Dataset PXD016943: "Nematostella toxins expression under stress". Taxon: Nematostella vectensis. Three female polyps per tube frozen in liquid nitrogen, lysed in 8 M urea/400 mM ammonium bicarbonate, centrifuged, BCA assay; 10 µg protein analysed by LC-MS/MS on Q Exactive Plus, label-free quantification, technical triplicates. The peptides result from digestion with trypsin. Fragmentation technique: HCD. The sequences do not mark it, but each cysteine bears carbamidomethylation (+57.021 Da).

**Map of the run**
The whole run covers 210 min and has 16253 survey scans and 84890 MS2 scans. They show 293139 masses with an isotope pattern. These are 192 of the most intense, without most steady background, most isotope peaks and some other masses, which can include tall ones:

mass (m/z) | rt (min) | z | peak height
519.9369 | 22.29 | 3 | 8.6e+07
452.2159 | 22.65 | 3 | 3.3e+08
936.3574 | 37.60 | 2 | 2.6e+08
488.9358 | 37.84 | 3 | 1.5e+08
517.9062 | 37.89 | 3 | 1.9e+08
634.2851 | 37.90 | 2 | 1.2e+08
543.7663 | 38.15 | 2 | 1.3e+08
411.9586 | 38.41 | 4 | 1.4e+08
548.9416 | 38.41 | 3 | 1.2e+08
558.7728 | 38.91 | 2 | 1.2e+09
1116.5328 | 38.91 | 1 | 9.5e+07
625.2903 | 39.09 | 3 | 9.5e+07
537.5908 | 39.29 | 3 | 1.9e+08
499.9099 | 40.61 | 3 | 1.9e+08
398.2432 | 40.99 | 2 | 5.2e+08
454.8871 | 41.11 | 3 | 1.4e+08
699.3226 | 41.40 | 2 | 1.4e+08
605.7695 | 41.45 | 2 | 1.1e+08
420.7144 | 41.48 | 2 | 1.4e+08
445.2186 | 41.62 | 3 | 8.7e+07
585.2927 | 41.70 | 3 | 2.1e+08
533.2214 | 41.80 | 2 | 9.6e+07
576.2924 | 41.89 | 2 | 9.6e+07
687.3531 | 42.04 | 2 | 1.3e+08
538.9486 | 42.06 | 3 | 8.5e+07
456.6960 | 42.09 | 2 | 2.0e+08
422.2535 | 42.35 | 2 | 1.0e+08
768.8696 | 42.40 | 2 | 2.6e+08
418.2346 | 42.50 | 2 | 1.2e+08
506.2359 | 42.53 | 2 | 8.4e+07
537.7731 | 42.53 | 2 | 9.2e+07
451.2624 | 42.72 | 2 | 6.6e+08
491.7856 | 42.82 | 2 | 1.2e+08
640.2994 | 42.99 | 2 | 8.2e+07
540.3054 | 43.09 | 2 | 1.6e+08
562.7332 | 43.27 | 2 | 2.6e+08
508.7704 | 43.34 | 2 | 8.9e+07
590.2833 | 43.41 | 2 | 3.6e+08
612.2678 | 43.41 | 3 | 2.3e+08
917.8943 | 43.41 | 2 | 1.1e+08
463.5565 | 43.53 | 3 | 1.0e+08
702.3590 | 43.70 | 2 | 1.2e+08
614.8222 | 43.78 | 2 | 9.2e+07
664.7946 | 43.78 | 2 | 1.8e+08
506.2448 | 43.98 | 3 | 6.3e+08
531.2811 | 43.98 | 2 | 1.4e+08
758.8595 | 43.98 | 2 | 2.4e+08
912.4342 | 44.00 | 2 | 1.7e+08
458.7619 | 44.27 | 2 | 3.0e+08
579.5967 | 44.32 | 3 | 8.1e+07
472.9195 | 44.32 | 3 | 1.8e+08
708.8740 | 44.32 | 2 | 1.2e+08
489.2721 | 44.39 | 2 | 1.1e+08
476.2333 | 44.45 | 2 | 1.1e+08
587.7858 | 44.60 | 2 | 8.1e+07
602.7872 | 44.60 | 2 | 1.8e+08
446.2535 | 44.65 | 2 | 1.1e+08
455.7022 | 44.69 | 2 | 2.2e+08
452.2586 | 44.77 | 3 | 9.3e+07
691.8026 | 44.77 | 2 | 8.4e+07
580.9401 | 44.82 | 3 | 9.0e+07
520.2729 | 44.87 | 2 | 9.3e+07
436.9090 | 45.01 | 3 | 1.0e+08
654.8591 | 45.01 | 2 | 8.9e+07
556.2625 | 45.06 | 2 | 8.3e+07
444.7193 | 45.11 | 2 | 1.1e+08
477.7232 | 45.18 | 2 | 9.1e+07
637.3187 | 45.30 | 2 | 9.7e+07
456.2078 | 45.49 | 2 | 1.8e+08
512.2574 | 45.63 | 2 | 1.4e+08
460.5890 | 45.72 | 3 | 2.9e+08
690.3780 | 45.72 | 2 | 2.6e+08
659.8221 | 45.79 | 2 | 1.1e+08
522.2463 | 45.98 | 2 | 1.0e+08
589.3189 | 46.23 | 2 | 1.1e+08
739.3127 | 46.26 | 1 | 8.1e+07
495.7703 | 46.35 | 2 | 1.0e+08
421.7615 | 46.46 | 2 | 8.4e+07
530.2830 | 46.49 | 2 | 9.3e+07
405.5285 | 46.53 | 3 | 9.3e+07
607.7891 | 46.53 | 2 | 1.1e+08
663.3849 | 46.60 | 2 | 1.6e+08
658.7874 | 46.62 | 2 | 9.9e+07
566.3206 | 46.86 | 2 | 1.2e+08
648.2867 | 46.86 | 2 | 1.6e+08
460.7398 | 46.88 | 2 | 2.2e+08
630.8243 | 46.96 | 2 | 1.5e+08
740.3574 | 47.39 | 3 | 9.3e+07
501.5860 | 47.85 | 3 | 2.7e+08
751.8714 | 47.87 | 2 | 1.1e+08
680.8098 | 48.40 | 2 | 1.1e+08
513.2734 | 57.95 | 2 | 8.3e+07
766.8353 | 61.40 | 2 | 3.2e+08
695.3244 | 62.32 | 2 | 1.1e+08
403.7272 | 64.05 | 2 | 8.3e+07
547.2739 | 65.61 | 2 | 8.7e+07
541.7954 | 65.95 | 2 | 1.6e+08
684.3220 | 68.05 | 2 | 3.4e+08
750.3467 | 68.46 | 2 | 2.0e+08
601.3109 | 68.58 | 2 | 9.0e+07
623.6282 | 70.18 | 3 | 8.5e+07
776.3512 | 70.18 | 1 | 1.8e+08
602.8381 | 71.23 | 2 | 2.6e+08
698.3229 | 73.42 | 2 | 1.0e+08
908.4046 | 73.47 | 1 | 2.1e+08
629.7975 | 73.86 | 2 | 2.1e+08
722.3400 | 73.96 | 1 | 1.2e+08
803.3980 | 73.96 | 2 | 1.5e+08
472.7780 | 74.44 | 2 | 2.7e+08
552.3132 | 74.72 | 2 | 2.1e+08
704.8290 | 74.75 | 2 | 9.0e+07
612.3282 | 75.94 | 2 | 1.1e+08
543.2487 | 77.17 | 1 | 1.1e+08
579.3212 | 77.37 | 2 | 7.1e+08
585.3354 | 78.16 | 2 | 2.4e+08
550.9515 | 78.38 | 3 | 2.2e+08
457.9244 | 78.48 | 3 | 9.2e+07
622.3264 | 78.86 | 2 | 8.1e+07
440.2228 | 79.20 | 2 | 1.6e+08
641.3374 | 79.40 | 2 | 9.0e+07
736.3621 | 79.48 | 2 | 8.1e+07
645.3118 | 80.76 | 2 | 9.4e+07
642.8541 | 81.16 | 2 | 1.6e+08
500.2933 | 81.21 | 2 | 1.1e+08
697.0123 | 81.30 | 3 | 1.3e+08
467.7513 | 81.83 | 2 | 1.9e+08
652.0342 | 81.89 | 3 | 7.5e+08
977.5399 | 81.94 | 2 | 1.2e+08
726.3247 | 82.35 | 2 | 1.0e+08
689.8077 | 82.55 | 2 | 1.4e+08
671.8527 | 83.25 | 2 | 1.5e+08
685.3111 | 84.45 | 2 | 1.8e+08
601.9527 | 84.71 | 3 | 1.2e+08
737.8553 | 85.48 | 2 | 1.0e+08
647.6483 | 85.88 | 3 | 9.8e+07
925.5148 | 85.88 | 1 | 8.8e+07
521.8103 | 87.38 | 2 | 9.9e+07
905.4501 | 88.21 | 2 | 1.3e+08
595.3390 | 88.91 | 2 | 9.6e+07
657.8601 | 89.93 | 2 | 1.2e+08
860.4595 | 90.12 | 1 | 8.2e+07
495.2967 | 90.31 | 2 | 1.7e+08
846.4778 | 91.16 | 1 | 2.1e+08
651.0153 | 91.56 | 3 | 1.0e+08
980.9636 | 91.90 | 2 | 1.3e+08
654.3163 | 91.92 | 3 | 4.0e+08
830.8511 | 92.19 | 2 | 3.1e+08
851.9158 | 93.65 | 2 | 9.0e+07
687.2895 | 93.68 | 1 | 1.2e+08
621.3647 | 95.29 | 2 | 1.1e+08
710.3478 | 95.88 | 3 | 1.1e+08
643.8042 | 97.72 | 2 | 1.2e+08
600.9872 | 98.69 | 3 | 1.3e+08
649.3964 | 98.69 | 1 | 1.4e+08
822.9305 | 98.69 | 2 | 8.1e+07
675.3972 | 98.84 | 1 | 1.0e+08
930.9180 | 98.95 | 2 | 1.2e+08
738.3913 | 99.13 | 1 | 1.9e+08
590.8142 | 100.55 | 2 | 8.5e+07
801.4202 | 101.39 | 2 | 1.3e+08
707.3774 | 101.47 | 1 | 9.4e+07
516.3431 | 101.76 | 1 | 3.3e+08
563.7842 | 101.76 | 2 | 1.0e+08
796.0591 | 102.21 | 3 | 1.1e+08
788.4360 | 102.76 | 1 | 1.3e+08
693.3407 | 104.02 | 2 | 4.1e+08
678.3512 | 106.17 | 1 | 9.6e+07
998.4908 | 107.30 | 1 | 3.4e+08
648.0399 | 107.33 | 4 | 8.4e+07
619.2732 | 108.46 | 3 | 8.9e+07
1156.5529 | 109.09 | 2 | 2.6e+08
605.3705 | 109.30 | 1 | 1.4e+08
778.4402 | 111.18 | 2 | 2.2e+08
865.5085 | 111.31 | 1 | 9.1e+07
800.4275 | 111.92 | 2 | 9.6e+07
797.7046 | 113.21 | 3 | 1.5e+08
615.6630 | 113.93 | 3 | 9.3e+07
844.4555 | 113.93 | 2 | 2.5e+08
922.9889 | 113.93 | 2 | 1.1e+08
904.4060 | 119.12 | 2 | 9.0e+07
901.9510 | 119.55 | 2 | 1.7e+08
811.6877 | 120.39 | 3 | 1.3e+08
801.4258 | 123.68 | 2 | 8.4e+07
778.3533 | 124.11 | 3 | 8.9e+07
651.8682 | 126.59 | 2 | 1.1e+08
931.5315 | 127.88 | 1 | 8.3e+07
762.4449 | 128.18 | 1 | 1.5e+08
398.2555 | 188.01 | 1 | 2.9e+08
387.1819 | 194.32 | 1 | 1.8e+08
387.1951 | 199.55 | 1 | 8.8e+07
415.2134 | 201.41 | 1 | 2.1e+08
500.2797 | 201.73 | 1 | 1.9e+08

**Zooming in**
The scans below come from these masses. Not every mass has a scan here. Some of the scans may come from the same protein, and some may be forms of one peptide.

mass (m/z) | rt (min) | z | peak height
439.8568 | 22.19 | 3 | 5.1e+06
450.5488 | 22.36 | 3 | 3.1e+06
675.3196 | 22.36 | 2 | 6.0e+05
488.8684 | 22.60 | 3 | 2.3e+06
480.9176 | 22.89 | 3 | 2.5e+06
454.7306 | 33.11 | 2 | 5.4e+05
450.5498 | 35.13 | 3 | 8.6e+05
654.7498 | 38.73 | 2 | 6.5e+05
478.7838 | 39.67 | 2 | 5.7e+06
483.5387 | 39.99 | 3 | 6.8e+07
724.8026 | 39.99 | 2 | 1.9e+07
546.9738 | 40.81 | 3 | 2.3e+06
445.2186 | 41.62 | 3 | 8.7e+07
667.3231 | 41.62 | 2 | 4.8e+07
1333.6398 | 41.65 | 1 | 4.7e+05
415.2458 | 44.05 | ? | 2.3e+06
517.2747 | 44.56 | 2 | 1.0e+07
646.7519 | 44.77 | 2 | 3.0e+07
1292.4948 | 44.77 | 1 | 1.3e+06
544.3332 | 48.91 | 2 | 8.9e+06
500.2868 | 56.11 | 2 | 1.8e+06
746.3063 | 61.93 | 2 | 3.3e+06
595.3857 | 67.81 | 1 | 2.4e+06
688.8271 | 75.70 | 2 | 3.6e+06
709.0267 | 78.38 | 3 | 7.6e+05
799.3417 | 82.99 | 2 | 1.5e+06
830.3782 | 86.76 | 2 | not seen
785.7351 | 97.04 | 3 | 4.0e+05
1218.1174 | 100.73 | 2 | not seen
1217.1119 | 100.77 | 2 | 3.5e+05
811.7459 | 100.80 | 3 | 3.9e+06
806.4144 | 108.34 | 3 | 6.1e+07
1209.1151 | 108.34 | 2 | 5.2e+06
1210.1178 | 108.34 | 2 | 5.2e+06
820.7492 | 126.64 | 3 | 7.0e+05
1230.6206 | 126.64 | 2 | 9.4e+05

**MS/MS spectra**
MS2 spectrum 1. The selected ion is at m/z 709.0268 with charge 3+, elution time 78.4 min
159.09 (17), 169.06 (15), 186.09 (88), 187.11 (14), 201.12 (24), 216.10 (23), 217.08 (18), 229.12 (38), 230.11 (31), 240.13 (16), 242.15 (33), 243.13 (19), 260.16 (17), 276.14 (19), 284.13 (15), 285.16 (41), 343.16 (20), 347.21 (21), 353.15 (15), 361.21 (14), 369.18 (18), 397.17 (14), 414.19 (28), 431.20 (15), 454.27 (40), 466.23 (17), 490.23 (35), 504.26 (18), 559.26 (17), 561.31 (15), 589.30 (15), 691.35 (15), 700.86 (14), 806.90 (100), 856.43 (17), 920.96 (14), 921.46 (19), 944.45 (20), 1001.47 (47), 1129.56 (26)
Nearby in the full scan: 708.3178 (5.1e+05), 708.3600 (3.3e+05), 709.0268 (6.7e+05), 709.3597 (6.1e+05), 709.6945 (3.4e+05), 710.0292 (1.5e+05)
Annotation: 504.26 is y6+, 944.45 is y10+, 1001.47 is y11+, 1129.56 is y12+, 700.86 is y15++, 806.90 is y17++, 856.43 is y18++, 920.96 is y19++, 186.09 is b2+, 285.16 is b3+, 414.19 is b4+, 169.06 is b2-NH3+, 397.17 is b4-NH3+, 201.12 is internal SI, 216.10 is internal GSA, 229.12 is internal VE, 284.13 is internal PDA, 343.16 is internal NVE, 921.46 is y19++ isotope
Possible identities:
1. ANVEVPDASIKGPDIDGSAGGR, probability 90%
From: Neuroblast differentiation-associated protein AHNAK-like (NEMVEDRAFT_v1g192832, A7SRT1)

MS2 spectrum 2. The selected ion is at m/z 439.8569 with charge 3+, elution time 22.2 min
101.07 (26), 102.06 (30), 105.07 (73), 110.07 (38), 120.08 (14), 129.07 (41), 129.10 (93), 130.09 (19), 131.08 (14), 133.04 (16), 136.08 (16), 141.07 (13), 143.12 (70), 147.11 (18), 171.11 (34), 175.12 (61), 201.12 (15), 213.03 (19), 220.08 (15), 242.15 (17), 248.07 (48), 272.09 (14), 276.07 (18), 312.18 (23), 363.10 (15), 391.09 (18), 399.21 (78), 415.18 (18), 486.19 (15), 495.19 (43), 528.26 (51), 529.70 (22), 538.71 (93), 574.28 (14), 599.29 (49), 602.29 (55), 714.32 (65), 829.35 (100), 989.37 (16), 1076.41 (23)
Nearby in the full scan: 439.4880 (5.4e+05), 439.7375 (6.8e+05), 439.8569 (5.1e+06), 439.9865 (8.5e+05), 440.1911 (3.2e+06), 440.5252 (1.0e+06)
Annotation: 175.12 is y1+, 312.18 is y2+, 399.21 is y3+, 528.26 is y4+, 599.29 is y5+, 714.32 is y6+, 829.35 is y7+, 415.18 is y7++, 989.37 is y8+, 495.19 is y8++, 1076.41 is y9+, 538.71 is y9++, 129.07 is b2+, 242.15 is b3+, 486.19 is y8-H2O++, 529.70 is y9-H2O++, 101.07 is a2+, 143.12 is internal GL-CO, 171.11 is internal GL, 201.12 is internal LS, 220.08 is internal SC-CO, 248.07 is internal SC, 276.07 is internal CD, 363.10 is internal SCD, 391.09 is internal CDD, 102.06 is immonium E, 110.07 is immonium H, 133.04 is immonium C(cam)
Possible identities:
1. AGLSCDDAESHR, probability 99%
From: Thioredoxin domain-containing protein (NEMVEDRAFT_v1g234225, A7RMT9)

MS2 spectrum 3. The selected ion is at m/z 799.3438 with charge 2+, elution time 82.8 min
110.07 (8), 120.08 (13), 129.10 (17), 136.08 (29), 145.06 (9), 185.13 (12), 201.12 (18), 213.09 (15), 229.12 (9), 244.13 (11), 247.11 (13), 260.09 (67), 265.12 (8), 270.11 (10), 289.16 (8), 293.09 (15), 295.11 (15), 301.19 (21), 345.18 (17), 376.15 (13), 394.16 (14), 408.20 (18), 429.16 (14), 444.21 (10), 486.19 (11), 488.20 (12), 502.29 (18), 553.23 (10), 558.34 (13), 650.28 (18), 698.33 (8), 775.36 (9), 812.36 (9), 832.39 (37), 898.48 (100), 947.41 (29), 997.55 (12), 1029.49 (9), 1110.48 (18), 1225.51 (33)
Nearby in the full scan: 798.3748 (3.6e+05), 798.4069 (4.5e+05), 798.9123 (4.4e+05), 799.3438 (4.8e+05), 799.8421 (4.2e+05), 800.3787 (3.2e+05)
Annotation: 301.19 is y3+, 775.36 is y7+, 832.39 is y8+, 947.41 is y9+, 1110.48 is y10+, 1225.51 is y11+, 145.06 is b2+, 260.09 is b3+, 488.20 is b5+, 129.10 is y1-H2O+, 270.11 is internal DGP, 120.08 is immonium F, 136.08 is immonium Y
Possible identities:
1. SGDIDYDGPDFDGPK, probability 99%
From: Neuroblast differentiation-associated protein AHNAK-like (NEMVEDRAFT_v1g192832, A7SRT1)

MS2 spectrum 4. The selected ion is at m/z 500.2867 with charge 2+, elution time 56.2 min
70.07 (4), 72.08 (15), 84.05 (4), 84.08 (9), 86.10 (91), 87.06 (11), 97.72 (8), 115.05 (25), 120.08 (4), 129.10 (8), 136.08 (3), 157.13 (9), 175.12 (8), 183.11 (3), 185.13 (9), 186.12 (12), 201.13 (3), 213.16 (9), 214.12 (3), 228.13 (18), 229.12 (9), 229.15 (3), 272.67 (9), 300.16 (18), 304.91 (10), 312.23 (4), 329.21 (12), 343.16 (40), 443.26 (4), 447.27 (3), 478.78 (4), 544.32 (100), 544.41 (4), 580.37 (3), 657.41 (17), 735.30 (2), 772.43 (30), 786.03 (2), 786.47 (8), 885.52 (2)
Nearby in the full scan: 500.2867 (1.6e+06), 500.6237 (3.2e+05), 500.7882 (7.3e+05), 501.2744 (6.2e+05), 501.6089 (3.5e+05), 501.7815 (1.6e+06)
Annotation: 175.12 is y1+, 447.27 is y4+, 544.32 is y5+, 272.67 is y5++, 657.41 is y6+, 329.21 is y6++, 772.43 is y7+, 885.52 is y8+, 443.26 is y8++, 115.05 is b1+, 228.13 is b2+, 343.16 is b3+, 87.06 is a1+, 186.12 is internal GK, 201.13 is internal LD-CO, 229.12 is internal LD, 70.07 is immonium P, 84.08 is immonium K-NH3, 86.10 is immonium L/I
Possible identities:
1. [Carbamyl]-ALDLPSGKR, probability 90%
From: Thioredoxin domain-containing protein (NEMVEDRAFT_v1g234225, A7RMT9)

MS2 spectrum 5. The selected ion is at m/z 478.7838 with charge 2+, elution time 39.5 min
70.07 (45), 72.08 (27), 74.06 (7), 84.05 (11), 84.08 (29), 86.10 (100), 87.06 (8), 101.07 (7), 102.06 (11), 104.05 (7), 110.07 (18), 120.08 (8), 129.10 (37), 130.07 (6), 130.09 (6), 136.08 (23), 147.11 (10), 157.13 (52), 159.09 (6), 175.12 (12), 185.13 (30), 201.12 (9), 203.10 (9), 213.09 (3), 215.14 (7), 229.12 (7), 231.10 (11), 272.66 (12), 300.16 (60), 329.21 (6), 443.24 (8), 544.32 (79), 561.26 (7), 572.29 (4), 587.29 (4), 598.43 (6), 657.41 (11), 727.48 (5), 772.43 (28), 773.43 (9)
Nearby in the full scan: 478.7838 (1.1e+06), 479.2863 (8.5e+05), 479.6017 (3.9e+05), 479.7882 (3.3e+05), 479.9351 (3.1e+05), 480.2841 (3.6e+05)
Against scan 4, this peptide measures about 43.01 Da lighter. The peaks in common include that scan's y1+, y5+, y5++, y6+, y6++ and y7+. Shifted by that mass: scan 4's b2+ to 185.13, b3+ to 300.16.
Annotation: 175.12 is y1+, 544.32 is y5+, 272.66 is y5++, 657.41 is y6+, 329.21 is y6++, 772.43 is y7+, 185.13 is b2+, 300.16 is b3+, 157.13 is a2+, 201.12 is internal LD-CO, 229.12 is internal LD, 70.07 is immonium P, 84.08 is immonium K-NH3, 86.10 is immonium L/I
Possible identities:
1. ALDLPSGKR, probability 90%
From: Thioredoxin domain-containing protein (NEMVEDRAFT_v1g234225, A7RMT9)

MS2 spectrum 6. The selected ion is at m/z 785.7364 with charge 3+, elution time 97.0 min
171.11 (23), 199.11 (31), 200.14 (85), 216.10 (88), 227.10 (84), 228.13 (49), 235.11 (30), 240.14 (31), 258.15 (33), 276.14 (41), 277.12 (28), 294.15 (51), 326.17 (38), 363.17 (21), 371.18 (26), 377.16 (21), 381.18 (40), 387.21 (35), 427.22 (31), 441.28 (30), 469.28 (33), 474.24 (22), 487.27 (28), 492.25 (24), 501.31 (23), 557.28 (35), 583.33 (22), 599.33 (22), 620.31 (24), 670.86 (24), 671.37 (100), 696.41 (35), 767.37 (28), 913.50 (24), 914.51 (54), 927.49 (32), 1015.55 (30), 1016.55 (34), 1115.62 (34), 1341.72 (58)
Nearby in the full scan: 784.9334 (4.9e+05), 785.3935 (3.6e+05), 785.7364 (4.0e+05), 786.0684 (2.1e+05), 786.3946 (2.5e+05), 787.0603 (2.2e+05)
Annotation: 671.37 is y6+, 620.31 is b12++, 441.28 is y4-H2O+, 492.25 is y9-NH3++, 258.15 is a3+
Possible identities:
1. GDIDTPDINLKGDIDTPDVNVK with an M+1 precursor, probability 45%
From: Neuroblast differentiation-associated protein AHNAK-like (NEMVEDRAFT_v1g192832, A7SRT1), if the peptide is right

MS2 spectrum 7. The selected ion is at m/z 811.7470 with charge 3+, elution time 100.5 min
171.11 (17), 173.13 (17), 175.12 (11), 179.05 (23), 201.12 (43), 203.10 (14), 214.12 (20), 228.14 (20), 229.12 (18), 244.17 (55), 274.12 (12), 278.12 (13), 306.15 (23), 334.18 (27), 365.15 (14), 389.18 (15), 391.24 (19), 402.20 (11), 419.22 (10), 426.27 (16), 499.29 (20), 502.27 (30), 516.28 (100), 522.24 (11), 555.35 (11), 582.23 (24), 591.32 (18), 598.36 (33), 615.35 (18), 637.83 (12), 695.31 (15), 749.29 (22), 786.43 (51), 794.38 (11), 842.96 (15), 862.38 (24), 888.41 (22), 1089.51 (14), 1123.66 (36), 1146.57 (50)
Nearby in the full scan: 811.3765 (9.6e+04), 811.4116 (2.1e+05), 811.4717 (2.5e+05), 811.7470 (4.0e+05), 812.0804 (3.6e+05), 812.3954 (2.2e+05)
Annotation: 244.17 is y2+, 391.24 is y3+, 1146.57 is y10+, 637.83 is y11++, 786.43 is y14++, 842.96 is y15++, 171.11 is b2+, 228.14 is b3+, 749.29 is b7+, 862.38 is b8+, 426.27 is internal PSIK
Possible identities:
1. LGGDCM[Oxidation]VIPSIKPEEEGTIFPK, probability 90%
From: Thioredoxin domain-containing protein (NEMVEDRAFT_v1g234225, A7RMT9)

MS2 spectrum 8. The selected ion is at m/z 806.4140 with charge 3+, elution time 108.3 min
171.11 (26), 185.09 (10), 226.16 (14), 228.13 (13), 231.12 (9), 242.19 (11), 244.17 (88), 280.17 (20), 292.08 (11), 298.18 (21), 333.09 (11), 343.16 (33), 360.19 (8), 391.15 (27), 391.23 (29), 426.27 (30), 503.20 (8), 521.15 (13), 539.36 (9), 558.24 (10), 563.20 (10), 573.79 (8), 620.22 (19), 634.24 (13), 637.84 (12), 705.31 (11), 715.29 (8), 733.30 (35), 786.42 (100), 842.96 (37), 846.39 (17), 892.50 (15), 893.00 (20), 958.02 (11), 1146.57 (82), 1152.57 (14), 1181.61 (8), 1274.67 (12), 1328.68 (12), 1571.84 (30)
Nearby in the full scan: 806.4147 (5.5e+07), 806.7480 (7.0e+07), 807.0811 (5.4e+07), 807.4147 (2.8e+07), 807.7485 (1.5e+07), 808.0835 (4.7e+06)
Against scan 7, this peptide measures about 16.00 Da lighter. Recurring here: that scan's b2+, b3+, y2+, y3+, y10+, y11++, y14++ and y15++. Moved by the same mass: that scan's b7+ to 733.30, b8+ to 846.39.
Annotation: 244.17 is y2+, 391.23 is y3+, 1146.57 is y10+, 573.79 is y10++, 1274.67 is y11+, 637.84 is y11++, 1571.84 is y14+, 786.42 is y14++, 842.96 is y15++, 892.50 is y16++, 958.02 is y17++, 1152.57 is y21++, 171.11 is b2+, 228.13 is b3+, 343.16 is b4+, 503.20 is b5+, 634.24 is b6+, 733.30 is b7+, 846.39 is b8+, 226.16 is y2-H2O+, 715.29 is b7-H2O+, 705.31 is a7+, 185.09 is internal PS, 231.12 is internal MV, 242.19 is internal IK, 280.17 is internal IPS-H2O, 292.08 is internal CM, 298.18 is internal IPS, 333.09 is internal GDC, 391.15 is internal CMV, 426.27 is internal PSIK, 893.00 is y16++ isotope
Possible identities:
1. LGGDCMVIPSIKPEEEGTIFPK, probability 99%
From: Thioredoxin domain-containing protein (NEMVEDRAFT_v1g234225, A7RMT9)

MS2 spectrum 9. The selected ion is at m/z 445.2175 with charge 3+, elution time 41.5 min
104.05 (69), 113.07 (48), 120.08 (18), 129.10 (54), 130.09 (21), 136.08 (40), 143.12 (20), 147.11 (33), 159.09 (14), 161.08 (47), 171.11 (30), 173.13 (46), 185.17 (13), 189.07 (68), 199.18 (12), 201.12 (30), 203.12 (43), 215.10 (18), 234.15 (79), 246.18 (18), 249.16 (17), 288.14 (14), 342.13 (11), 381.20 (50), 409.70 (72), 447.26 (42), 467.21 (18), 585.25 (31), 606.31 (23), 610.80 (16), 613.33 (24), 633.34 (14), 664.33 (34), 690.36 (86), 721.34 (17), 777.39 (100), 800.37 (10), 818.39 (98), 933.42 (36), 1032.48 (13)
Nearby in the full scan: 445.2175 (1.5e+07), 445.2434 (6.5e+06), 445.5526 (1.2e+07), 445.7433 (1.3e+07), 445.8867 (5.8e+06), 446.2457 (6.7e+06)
Annotation: 147.11 is y1+, 234.15 is y2+, 606.31 is y5+, 721.34 is y6+, 818.39 is y7+, 409.70 is y7++, 933.42 is y8+, 467.21 is y8++, 1032.48 is y9+, 171.11 is b2+, 129.10 is y1-H2O+, 130.09 is y1-NH3+, 143.12 is a2+, 288.14 is internal GMV, 342.13 is internal PDE, 585.25 is internal PDEKD, 104.05 is immonium M
Possible identities:
1. LGMVDPDEKDSK, probability 99%
From: Thioredoxin domain-containing protein (NEMVEDRAFT_v1g234225, A7RMT9)

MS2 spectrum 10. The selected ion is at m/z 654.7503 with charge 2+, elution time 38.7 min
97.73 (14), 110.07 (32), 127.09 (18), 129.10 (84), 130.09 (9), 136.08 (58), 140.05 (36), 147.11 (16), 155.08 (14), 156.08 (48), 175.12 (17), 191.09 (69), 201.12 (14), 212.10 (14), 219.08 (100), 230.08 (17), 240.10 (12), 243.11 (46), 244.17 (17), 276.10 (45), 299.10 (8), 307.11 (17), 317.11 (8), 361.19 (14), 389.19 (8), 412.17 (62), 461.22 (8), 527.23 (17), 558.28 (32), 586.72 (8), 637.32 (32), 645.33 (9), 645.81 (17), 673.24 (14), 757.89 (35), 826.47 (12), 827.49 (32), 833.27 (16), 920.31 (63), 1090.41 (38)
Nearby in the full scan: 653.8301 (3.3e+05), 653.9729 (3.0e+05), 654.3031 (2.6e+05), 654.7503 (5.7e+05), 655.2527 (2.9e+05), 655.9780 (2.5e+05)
Annotation: 156.08 is y1+, 243.11 is y2+, 673.24 is y6+, 833.27 is y7+, 920.31 is y8+, 1090.41 is y10+, 219.08 is b2+, 276.10 is b3+, 389.19 is b4+, 155.08 is b2-CH4SO+, 212.10 is b3-CH4SO+, 191.09 is a2+, 361.19 is a4+, 201.12 is internal LS, 110.07 is immonium H
Possible identities:
1. M[Oxidation]AGLSCDDAESH, probability 99%
From: Thioredoxin domain-containing protein (NEMVEDRAFT_v1g234225, A7RMT9)

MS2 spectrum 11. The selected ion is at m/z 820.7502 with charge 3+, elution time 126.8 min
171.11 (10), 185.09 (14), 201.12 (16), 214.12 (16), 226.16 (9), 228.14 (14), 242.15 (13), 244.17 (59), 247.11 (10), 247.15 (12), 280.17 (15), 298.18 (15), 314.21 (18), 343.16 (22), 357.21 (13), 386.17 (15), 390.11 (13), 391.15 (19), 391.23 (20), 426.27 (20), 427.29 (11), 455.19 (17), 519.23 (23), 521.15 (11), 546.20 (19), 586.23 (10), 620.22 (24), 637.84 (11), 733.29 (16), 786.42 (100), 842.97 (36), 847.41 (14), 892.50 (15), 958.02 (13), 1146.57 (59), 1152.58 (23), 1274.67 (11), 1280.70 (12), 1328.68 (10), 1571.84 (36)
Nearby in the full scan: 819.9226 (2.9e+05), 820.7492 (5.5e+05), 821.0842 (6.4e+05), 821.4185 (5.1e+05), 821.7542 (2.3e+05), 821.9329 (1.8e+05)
Compared with scan 8, the neutral mass is about 43.01 Da heavier. The peaks in common include scan 8's y11+, y11++, y14+, y14++, y15++, y16++, y17++ and y21++. Moved by the same mass: scan 8's b2+ to 214.12, b4+ to 386.17, b5+ to 546.20.
Annotation: 244.17 is y2+, 391.23 is y3+, 1146.57 is y10+, 1274.67 is y11+, 637.84 is y11++, 1571.84 is y14+, 786.42 is y14++, 842.97 is y15++, 892.50 is y16++, 958.02 is y17++, 1152.58 is y21++, 214.12 is b2+, 386.17 is b4+, 546.20 is b5+, 226.16 is y2-H2O+, 185.09 is internal PS, 201.12 is internal SI, 280.17 is internal IPS-H2O, 298.18 is internal IPS, 390.11 is internal GGDC, 391.15 is internal CMV, 426.27 is internal PSIK
Possible identities:
1. [Carbamyl]-LGGDCMVIPSIKPEEEGTIFPK, probability 85%
From: Thioredoxin domain-containing protein (NEMVEDRAFT_v1g234225, A7RMT9)

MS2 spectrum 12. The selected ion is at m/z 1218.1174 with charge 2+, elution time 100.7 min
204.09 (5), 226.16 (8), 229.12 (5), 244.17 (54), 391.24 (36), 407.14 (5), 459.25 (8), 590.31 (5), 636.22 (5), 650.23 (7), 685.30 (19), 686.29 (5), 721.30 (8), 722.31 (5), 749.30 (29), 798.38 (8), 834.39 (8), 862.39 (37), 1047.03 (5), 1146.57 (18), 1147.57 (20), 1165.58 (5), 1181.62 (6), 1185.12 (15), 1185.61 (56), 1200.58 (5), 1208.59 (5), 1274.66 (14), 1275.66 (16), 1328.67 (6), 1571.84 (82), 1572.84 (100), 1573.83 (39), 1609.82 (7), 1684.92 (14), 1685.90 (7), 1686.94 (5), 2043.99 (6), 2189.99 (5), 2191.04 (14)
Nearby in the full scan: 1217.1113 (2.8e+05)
Annotation: 244.17 is y2+, 391.24 is y3+, 1146.57 is y10+, 1274.66 is y11+, 1571.84 is y14+, 1684.92 is y15+, 650.23 is b6+, 749.30 is b7+, 862.39 is b8+, 226.16 is y2-H2O+, 685.30 is b7-CH4SO+, 721.30 is a7+, 834.39 is a8+, 1208.59 is p-NH3++, 407.14 is internal CM[Oxidation]V, 1147.57 is y10+ isotope, 1275.66 is y11+ isotope, 1572.84 is y14+ isotope
Possible identities:
1. LGGDCM[Oxidation]VIPSIKPEEEGTIFPK with an M+2 precursor, probability 90%
From: Thioredoxin domain-containing protein (NEMVEDRAFT_v1g234225, A7RMT9)

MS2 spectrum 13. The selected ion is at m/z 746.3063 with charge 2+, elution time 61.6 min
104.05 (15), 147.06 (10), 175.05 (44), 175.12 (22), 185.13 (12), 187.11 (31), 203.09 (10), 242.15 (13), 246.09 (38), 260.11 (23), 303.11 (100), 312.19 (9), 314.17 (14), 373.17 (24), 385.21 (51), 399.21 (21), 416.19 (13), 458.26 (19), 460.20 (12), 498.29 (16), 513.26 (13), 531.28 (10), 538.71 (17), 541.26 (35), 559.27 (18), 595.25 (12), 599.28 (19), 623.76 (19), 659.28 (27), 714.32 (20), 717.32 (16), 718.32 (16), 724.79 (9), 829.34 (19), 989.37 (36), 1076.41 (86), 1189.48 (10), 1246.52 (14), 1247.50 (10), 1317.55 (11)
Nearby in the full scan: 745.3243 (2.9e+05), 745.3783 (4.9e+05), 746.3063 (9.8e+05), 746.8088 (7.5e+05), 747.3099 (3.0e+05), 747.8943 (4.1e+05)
Relative to scan 2, the neutral mass is about 174.05 Da heavier. The peaks in common include scan 2's y1+, y3+, y5+, y6+, y7+, y8+, y9+ and y9++. Moved by the same mass: scan 2's b2+ to 303.11 (b3+ here), b3+ to 416.19 (b4+ here).
Annotation: 175.12 is y1+, 399.21 is y3+, 599.28 is y5+, 714.32 is y6+, 829.34 is y7+, 989.37 is y8+, 1076.41 is y9+, 538.71 is y9++, 1189.48 is y10+, 595.25 is y10++, 1246.52 is y11+, 623.76 is y11++, 1317.55 is y12+, 659.28 is y12++, 175.05 is b1+, 246.09 is b2+, 303.11 is b3+, 416.19 is b4+, 147.06 is a1+, 242.15 is internal AGL, 104.05 is immonium M
Possible identities:
1. [Carbamyl]-MAGLSCDDAESHR, probability 90%
From: Thioredoxin domain-containing protein (NEMVEDRAFT_v1g234225, A7RMT9)

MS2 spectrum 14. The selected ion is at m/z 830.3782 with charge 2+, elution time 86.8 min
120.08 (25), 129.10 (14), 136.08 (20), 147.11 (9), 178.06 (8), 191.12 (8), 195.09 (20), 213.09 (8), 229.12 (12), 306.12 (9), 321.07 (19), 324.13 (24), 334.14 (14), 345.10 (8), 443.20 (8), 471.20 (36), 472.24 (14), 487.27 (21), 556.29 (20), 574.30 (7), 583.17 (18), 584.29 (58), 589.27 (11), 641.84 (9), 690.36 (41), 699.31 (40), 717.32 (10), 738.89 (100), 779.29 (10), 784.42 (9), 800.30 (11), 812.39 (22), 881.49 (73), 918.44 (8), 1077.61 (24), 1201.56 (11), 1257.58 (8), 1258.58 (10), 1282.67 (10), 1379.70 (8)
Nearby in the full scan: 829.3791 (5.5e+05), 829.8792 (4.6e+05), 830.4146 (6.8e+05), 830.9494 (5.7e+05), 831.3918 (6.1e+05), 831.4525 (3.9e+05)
Annotation: 147.11 is y1+, 487.27 is y4+, 574.30 is y5+, 1257.58 is y12+, 129.10 is y1-H2O+, 556.29 is y5-H2O+, 1258.58 is y12+ isotope
Possible identities:
1. GDIDGPDADIDSPGWK with an M+2 precursor, probability 85%
From: Neuroblast differentiation-associated protein AHNAK-like (NEMVEDRAFT_v1g192832, A7SRT1)

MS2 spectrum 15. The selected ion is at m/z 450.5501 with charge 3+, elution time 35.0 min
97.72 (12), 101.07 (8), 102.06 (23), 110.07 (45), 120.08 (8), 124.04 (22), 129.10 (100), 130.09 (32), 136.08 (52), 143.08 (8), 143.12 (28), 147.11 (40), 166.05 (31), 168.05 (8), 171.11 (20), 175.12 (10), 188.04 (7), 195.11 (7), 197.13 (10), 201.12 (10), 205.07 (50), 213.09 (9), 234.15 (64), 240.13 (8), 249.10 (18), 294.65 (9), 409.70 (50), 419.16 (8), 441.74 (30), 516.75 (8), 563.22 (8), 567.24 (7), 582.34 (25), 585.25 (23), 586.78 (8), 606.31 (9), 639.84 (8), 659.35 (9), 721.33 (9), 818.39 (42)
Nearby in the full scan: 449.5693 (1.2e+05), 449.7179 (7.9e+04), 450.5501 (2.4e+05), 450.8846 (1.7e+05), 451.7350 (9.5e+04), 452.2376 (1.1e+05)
Compared with scan 9, this peptide measures about 16.00 Da heavier. Recurring here: scan 9's b2+, y1+, y2+, y5+, y6+, y7+ and y7++.
Annotation: 147.11 is y1+, 234.15 is y2+, 606.31 is y5+, 721.33 is y6+, 818.39 is y7+, 409.70 is y7++, 516.75 is y9++, 171.11 is b2+, 129.10 is y1-H2O+, 130.09 is y1-NH3+, 294.65 is y5-H2O++, 143.12 is a2+, 419.16 is internal GM[Oxidation]VD, 585.25 is internal PDEKD, 102.06 is immonium E
Possible identities:
1. LGM[Oxidation]VDPDEKDSK, probability 99%
From: Thioredoxin domain-containing protein (NEMVEDRAFT_v1g234225, A7RMT9)

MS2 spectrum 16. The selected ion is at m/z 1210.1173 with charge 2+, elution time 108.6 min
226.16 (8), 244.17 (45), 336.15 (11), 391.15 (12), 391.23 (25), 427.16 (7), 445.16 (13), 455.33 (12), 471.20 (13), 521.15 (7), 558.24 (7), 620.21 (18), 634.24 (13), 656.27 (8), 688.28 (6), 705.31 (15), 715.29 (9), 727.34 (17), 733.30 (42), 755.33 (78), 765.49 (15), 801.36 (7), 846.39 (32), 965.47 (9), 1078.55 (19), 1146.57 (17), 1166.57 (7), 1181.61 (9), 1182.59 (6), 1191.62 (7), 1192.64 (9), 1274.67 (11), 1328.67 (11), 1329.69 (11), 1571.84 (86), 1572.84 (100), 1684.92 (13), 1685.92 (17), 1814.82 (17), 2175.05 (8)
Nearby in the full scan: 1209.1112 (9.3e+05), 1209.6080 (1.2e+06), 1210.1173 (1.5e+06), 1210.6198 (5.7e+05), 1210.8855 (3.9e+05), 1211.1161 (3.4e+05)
Annotation: 244.17 is y2+, 391.23 is y3+, 1146.57 is y10+, 1274.67 is y11+, 1571.84 is y14+, 1684.92 is y15+, 634.24 is b6+, 733.30 is b7+, 846.39 is b8+, 226.16 is y2-H2O+, 715.29 is b7-H2O+, 705.31 is a7+, 391.15 is internal CMV, 1572.84 is y14+ isotope, 1685.92 is y15+ isotope
Possible identities:
1. LGGDCMVIPSIKPEEEGTIFPK with an M+2 precursor, probability 90%
From: Thioredoxin domain-containing protein (NEMVEDRAFT_v1g234225, A7RMT9)

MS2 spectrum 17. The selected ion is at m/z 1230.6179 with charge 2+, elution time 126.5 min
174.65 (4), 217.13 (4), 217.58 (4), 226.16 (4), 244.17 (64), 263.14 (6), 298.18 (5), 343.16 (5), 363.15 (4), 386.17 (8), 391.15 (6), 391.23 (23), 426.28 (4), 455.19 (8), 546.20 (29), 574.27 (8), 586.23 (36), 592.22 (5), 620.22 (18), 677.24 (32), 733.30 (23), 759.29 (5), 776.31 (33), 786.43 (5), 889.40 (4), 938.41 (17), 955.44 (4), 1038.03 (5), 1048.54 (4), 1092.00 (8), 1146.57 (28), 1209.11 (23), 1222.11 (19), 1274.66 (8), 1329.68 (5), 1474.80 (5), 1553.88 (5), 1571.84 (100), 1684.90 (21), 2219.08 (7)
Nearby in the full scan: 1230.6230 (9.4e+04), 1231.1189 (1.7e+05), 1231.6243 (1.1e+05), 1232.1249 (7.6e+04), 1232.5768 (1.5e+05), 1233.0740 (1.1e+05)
Annotation: 244.17 is y2+, 391.23 is y3+, 1146.57 is y10+, 1274.66 is y11+, 1474.80 is y13+, 1571.84 is y14+, 786.43 is y14++, 1684.90 is y15+, 1038.03 is y18++, 386.17 is b4+, 546.20 is b5+, 677.24 is b6+, 776.31 is b7+, 889.40 is b8+, 226.16 is y2-H2O+, 1222.11 is p-NH3++, 298.18 is internal IPS, 391.15 is internal CMV, 426.28 is internal PSIK
Possible identities:
1. [Carbamyl]-LGGDCMVIPSIKPEEEGTIFPK, probability 35%
From: Thioredoxin domain-containing protein (NEMVEDRAFT_v1g234225, A7RMT9), if the peptide is right

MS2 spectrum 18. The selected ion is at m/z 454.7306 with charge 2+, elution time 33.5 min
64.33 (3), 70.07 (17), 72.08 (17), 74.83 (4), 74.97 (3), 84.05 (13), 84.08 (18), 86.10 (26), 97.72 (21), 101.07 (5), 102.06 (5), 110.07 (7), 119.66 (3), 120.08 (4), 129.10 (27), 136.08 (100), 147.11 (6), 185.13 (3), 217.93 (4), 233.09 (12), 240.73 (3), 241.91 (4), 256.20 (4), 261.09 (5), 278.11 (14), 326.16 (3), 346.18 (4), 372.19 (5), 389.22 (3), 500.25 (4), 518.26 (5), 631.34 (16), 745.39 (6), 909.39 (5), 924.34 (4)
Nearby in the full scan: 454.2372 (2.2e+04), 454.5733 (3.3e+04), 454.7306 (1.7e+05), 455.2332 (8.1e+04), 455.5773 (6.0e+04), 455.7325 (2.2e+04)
Annotation: 147.11 is y1+, 389.22 is y3+, 518.26 is y4+, 631.34 is y5+, 745.39 is y6+, 278.11 is b2+, 129.10 is y1-H2O+, 372.19 is y3-NH3+, 500.25 is y4-H2O+, 261.09 is b2-NH3+, 84.05 is immonium E-H2O, 84.08 is immonium K-NH3, 86.10 is immonium L/I, 101.07 is immonium Q, 102.06 is immonium E, 136.08 is immonium Y
Possible identities:
1. YNLEQNK, probability 99%
From: Thioredoxin domain-containing protein (NEMVEDRAFT_v1g234225, A7RMT9)

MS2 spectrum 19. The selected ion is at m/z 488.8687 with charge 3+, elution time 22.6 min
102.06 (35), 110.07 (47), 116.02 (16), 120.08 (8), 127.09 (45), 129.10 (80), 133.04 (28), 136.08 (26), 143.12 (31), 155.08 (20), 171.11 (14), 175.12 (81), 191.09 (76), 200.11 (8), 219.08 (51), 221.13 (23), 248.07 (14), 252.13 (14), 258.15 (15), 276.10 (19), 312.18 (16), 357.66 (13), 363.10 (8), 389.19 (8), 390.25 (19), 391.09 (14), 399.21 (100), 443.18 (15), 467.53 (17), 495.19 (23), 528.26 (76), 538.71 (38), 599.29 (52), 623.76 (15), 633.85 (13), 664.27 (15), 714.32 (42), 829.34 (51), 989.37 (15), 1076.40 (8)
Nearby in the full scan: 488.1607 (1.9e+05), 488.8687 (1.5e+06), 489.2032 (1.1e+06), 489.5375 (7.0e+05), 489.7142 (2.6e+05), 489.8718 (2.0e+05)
Against scan 10, the neutral mass is about 156.10 Da heavier. The peaks in common include scan 10's b2+, b3+ and b4+. Shifted by that mass: that scan's y1+ to 312.18 (y2+ here), y2+ to 399.21 (y3+ here), y6+ to 829.34 (y7+ here), y7+ to 989.37 (y8+ here), y8+ to 1076.40 (y9+ here).
Annotation: 175.12 is y1+, 312.18 is y2+, 399.21 is y3+, 200.11 is y3++, 528.26 is y4+, 599.29 is y5+, 714.32 is y6+, 357.66 is y6++, 829.34 is y7+, 989.37 is y8+, 495.19 is y8++, 1076.40 is y9+, 538.71 is y9++, 623.76 is y11++, 219.08 is b2+, 276.10 is b3+, 389.19 is b4+, 155.08 is b2-CH4SO+, 191.09 is a2+, 467.53 is p-CH4SO+++, 143.12 is internal GL-CO, 171.11 is internal GL, 248.07 is internal SC, 258.15 is internal GLS, 363.10 is internal SCD, 391.09 is internal CDD, 102.06 is immonium E, 110.07 is immonium H, 133.04 is immonium C(cam)
Possible identities:
1. M[Oxidation]AGLSCDDAESHR, probability 99%
From: Thioredoxin domain-containing protein (NEMVEDRAFT_v1g234225, A7RMT9)

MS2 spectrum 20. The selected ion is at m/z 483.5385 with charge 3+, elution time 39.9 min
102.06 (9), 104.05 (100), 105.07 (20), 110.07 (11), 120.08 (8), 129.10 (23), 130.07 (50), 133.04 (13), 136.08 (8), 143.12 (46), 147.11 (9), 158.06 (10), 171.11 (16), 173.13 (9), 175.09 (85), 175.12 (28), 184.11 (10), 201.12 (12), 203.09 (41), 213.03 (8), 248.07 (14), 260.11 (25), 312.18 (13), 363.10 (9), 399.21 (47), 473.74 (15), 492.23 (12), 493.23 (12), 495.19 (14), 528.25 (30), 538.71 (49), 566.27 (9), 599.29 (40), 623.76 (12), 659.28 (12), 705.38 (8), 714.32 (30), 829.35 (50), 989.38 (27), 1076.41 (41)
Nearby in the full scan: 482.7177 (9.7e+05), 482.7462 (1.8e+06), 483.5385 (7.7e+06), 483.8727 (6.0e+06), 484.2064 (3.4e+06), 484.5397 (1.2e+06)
Compared with scan 19, the neutral mass is about 15.99 Da lighter. The peaks in common include that scan's y5+, y6+, y7+, y8+, y8++, y9+, y9++ and y11++. Moved by the same mass: that scan's b2+ to 203.09, b3+ to 260.11.
Annotation: 175.12 is y1+, 312.18 is y2+, 399.21 is y3+, 528.25 is y4+, 599.29 is y5+, 714.32 is y6+, 829.35 is y7+, 989.38 is y8+, 495.19 is y8++, 1076.41 is y9+, 538.71 is y9++, 623.76 is y11++, 659.28 is y12++, 203.09 is b2+, 260.11 is b3+, 175.09 is a2+, 143.12 is internal GL-CO, 171.11 is internal GL, 173.13 is internal LS-CO, 201.12 is internal LS, 248.07 is internal SC, 363.10 is internal SCD, 102.06 is immonium E, 104.05 is immonium M, 110.07 is immonium H, 133.04 is immonium C(cam)
Possible identities:
1. MAGLSCDDAESHR, probability 99%
From: Thioredoxin domain-containing protein (NEMVEDRAFT_v1g234225, A7RMT9)

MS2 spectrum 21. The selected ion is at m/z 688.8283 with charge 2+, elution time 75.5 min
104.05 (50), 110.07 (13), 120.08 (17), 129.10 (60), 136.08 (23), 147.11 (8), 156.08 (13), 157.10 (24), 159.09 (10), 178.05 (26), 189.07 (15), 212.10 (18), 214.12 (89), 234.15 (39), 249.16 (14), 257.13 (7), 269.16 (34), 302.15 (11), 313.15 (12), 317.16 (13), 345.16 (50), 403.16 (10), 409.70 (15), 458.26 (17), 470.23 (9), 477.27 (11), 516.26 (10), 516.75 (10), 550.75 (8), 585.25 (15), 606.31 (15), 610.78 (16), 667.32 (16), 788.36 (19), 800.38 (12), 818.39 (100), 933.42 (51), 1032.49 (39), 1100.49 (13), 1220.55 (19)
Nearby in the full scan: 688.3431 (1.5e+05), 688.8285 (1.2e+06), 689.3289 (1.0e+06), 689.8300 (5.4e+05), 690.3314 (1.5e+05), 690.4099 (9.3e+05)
Relative to scan 9, the neutral mass is about 43.01 Da heavier. Recurring here: scan 9's y1+, y2+, y5+, y7+, y7++, y8+ and y9+. Shifted by that mass: scan 9's b2+ to 214.12.
Annotation: 147.11 is y1+, 234.15 is y2+, 477.27 is y4+, 606.31 is y5+, 818.39 is y7+, 409.70 is y7++, 933.42 is y8+, 1032.49 is y9+, 516.75 is y9++, 1220.55 is y11+, 610.78 is y11++, 157.10 is b1+, 214.12 is b2+, 345.16 is b3+, 800.38 is y7-H2O+, 129.10 is a1+, 317.16 is a3+, 189.07 is internal GM, 403.16 is internal GMVD, 470.23 is internal PDEK, 585.25 is internal PDEKD, 104.05 is immonium M
Possible identities:
1. [Carbamyl]-LGMVDPDEKDSK, probability 90%
From: Thioredoxin domain-containing protein (NEMVEDRAFT_v1g234225, A7RMT9)

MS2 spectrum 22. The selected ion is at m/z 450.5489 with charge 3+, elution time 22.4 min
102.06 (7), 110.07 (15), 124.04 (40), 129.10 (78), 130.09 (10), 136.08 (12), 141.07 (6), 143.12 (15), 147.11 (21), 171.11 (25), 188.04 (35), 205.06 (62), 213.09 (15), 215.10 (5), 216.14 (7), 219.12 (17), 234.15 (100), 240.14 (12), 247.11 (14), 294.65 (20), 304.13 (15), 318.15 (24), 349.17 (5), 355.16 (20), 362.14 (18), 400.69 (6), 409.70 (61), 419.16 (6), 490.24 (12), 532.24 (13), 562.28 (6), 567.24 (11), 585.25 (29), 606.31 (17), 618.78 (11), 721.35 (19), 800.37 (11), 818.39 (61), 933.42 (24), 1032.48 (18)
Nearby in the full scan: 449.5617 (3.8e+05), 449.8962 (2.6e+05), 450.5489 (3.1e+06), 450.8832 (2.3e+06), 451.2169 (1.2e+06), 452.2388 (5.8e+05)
Same precursor as scan 15, but 13 min earlier. The peaks in common include scan 15's b2+, y1+, y2+, y5+, y6+, y7+ and y7++.
Annotation: 147.11 is y1+, 234.15 is y2+, 349.17 is y3+, 606.31 is y5+, 721.35 is y6+, 818.39 is y7+, 409.70 is y7++, 933.42 is y8+, 618.78 is y11++, 171.11 is b2+, 318.15 is b3+, 532.24 is b5+, 129.10 is y1-H2O+, 130.09 is y1-NH3+, 216.14 is y2-H2O+, 294.65 is y5-H2O++, 400.69 is y7-H2O++, 143.12 is a2+, 205.06 is internal GM[Oxidation], 213.09 is internal DP, 215.10 is internal VD, 219.12 is internal M[Oxidation]V-CO, 247.11 is internal M[Oxidation]V, 304.13 is internal GM[Oxidation]V, 362.14 is internal M[Oxidation]VD, 419.16 is internal GM[Oxidation]VD, 585.25 is internal PDEKD, 102.06 is immonium E
Possible identities:
1. LGM[Oxidation]VDPDEKDSK, probability 99%
From: Thioredoxin domain-containing protein (NEMVEDRAFT_v1g234225, A7RMT9)

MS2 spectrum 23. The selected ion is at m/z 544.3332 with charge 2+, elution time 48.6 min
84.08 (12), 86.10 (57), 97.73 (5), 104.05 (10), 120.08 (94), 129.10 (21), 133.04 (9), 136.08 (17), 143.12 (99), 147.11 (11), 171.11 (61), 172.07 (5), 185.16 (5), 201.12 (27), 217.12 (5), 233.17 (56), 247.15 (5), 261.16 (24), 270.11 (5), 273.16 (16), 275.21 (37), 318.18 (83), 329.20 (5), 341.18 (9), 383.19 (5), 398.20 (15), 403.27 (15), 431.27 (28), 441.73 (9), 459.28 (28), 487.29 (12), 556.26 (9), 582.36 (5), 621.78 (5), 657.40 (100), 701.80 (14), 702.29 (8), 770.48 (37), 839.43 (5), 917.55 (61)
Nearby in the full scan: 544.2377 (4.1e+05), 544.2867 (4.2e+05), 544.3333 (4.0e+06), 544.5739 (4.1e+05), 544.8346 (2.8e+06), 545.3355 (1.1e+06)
Annotation: 147.11 is y1+, 275.21 is y2+, 487.29 is y4+, 657.40 is y6+, 329.20 is y6++, 770.48 is y7+, 917.55 is y8+, 459.28 is y8++, 171.11 is b2+, 318.18 is b3+, 431.27 is b4+, 129.10 is y1-H2O+, 143.12 is a2+, 403.27 is a4+, 233.17 is internal FI-CO, 247.15 is internal VF, 261.16 is internal FI, 270.11 is internal GPD, 341.18 is internal PDK, 383.19 is internal IGPD, 398.20 is internal GPDK, 84.08 is immonium K-NH3, 86.10 is immonium L/I, 120.08 is immonium F
Possible identities:
1. AVFIIGPDKK, probability 99%
From: Thioredoxin domain-containing protein (NEMVEDRAFT_v1g234225, A7RMT9)

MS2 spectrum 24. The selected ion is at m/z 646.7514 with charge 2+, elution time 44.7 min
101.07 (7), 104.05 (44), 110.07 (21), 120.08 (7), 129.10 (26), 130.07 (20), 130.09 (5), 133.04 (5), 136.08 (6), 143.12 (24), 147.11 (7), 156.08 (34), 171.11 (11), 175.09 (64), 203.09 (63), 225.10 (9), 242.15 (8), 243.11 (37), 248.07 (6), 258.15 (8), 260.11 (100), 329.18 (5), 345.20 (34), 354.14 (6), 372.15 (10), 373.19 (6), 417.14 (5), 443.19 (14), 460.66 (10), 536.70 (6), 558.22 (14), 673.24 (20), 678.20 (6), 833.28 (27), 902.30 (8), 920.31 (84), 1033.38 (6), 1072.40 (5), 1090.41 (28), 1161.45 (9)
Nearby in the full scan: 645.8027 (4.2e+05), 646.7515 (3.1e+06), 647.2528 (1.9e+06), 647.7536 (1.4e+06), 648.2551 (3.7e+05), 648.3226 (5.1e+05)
Against scan 10, this peptide measures about 16.00 Da lighter. Recurring here: scan 10's y1+, y2+, y6+, y7+, y8+ and y10+. Moved by the same mass: scan 10's b2+ to 203.09, b3+ to 260.11, b4+ to 373.19.
Annotation: 156.08 is y1+, 243.11 is y2+, 372.15 is y3+, 443.19 is y4+, 558.22 is y5+, 673.24 is y6+, 833.28 is y7+, 417.14 is y7++, 920.31 is y8+, 460.66 is y8++, 1090.41 is y10+, 1161.45 is y11+, 203.09 is b2+, 260.11 is b3+, 373.19 is b4+, 225.10 is y2-H2O+, 354.14 is y3-H2O+, 902.30 is y8-H2O+, 1072.40 is y10-H2O+, 536.70 is y10-H2O++, 175.09 is a2+, 345.20 is a4+, 143.12 is internal GL-CO, 171.11 is internal GL, 242.15 is internal AGL, 248.07 is internal SC, 258.15 is internal GLS, 329.18 is internal AGLS, 104.05 is immonium M, 110.07 is immonium H, 133.04 is immonium C(cam)
Possible identities:
1. MAGLSCDDAESH, probability 99%
From: Thioredoxin domain-containing protein (NEMVEDRAFT_v1g234225, A7RMT9)

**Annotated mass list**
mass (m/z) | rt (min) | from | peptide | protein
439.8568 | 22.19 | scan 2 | AGLSCDDAESHR | Thioredoxin domain-containing protein (A7RMT9)
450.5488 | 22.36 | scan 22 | LGM[Oxidation]VDPDEKDSK | Thioredoxin domain-containing protein (A7RMT9)
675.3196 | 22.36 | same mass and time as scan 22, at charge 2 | LGM[Oxidation]VDPDEKDSK | Thioredoxin domain-containing protein (A7RMT9)
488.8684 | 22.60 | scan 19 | M[Oxidation]AGLSCDDAESHR | Thioredoxin domain-containing protein (A7RMT9)
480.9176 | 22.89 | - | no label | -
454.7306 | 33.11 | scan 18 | YNLEQNK | Thioredoxin domain-containing protein (A7RMT9)
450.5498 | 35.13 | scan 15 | LGM[Oxidation]VDPDEKDSK | Thioredoxin domain-containing protein (A7RMT9)
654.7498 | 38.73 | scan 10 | M[Oxidation]AGLSCDDAESH | Thioredoxin domain-containing protein (A7RMT9)
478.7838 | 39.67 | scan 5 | ALDLPSGKR | Thioredoxin domain-containing protein (A7RMT9)
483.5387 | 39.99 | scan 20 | MAGLSCDDAESHR | Thioredoxin domain-containing protein (A7RMT9)
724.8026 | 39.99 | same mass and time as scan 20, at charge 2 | MAGLSCDDAESHR | Thioredoxin domain-containing protein (A7RMT9)
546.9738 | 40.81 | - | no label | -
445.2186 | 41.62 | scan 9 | LGMVDPDEKDSK | Thioredoxin domain-containing protein (A7RMT9)
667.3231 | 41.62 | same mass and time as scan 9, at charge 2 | LGMVDPDEKDSK | Thioredoxin domain-containing protein (A7RMT9)
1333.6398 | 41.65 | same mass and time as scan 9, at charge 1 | LGMVDPDEKDSK | Thioredoxin domain-containing protein (A7RMT9)
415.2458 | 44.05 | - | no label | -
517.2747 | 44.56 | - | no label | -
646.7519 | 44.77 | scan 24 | MAGLSCDDAESH | Thioredoxin domain-containing protein (A7RMT9)
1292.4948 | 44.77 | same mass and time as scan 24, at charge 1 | MAGLSCDDAESH | Thioredoxin domain-containing protein (A7RMT9)
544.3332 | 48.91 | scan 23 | AVFIIGPDKK | Thioredoxin domain-containing protein (A7RMT9)
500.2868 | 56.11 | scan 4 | [Carbamyl]-ALDLPSGKR | Thioredoxin domain-containing protein (A7RMT9)
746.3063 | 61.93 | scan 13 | [Carbamyl]-MAGLSCDDAESHR | Thioredoxin domain-containing protein (A7RMT9)
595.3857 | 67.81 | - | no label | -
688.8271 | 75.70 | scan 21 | [Carbamyl]-LGMVDPDEKDSK | Thioredoxin domain-containing protein (A7RMT9)
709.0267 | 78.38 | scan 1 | ANVEVPDASIKGPDIDGSAGGR | Neuroblast differentiation-associated protein AHNAK-like (A7SRT1)
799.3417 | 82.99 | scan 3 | SGDIDYDGPDFDGPK | Neuroblast differentiation-associated protein AHNAK-like (A7SRT1)
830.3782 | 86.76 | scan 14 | GDIDGPDADIDSPGWK with an M+2 precursor | Neuroblast differentiation-associated protein AHNAK-like (A7SRT1)
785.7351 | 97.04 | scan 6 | GDIDTPDINLKGDIDTPDVNVK with an M+1 precursor (only a guess) | Neuroblast differentiation-associated protein AHNAK-like (A7SRT1), if the peptide is right
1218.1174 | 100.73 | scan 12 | LGGDCM[Oxidation]VIPSIKPEEEGTIFPK with an M+2 precursor | Thioredoxin domain-containing protein (A7RMT9)
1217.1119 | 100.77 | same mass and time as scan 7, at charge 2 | LGGDCM[Oxidation]VIPSIKPEEEGTIFPK | Thioredoxin domain-containing protein (A7RMT9)
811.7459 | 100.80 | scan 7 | LGGDCM[Oxidation]VIPSIKPEEEGTIFPK | Thioredoxin domain-containing protein (A7RMT9)
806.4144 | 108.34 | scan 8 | LGGDCMVIPSIKPEEEGTIFPK | Thioredoxin domain-containing protein (A7RMT9)
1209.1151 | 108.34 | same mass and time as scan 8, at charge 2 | LGGDCMVIPSIKPEEEGTIFPK | Thioredoxin domain-containing protein (A7RMT9)
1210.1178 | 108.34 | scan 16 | LGGDCMVIPSIKPEEEGTIFPK with an M+2 precursor | Thioredoxin domain-containing protein (A7RMT9)
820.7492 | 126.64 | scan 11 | [Carbamyl]-LGGDCMVIPSIKPEEEGTIFPK | Thioredoxin domain-containing protein (A7RMT9)
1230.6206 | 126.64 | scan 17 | [Carbamyl]-LGGDCMVIPSIKPEEEGTIFPK (only a guess) | Thioredoxin domain-containing protein (A7RMT9), if the peptide is right

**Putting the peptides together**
- Scans 1, 3 and 14: 3 peptides of Neuroblast differentiation-associated protein AHNAK-like (NEMVEDRAFT_v1g192832, A7SRT1). These scans cover residues 89-103, 352-367 and 404-425 of its 817 residues. Scan 6 may belong here too.
- Scans 2, 4, 5, 7, 8, 9, 10, 11, 12, 13, 15, 16, 18, 19, 20, 21, 22, 23 and 24: 8 peptides of Thioredoxin domain-containing protein (NEMVEDRAFT_v1g234225, A7RMT9). These scans cover residues 65-77, 86-92, 113-124, 132-141, 182-203 and 207-215 of its 224 residues. Scan 17 may belong here too.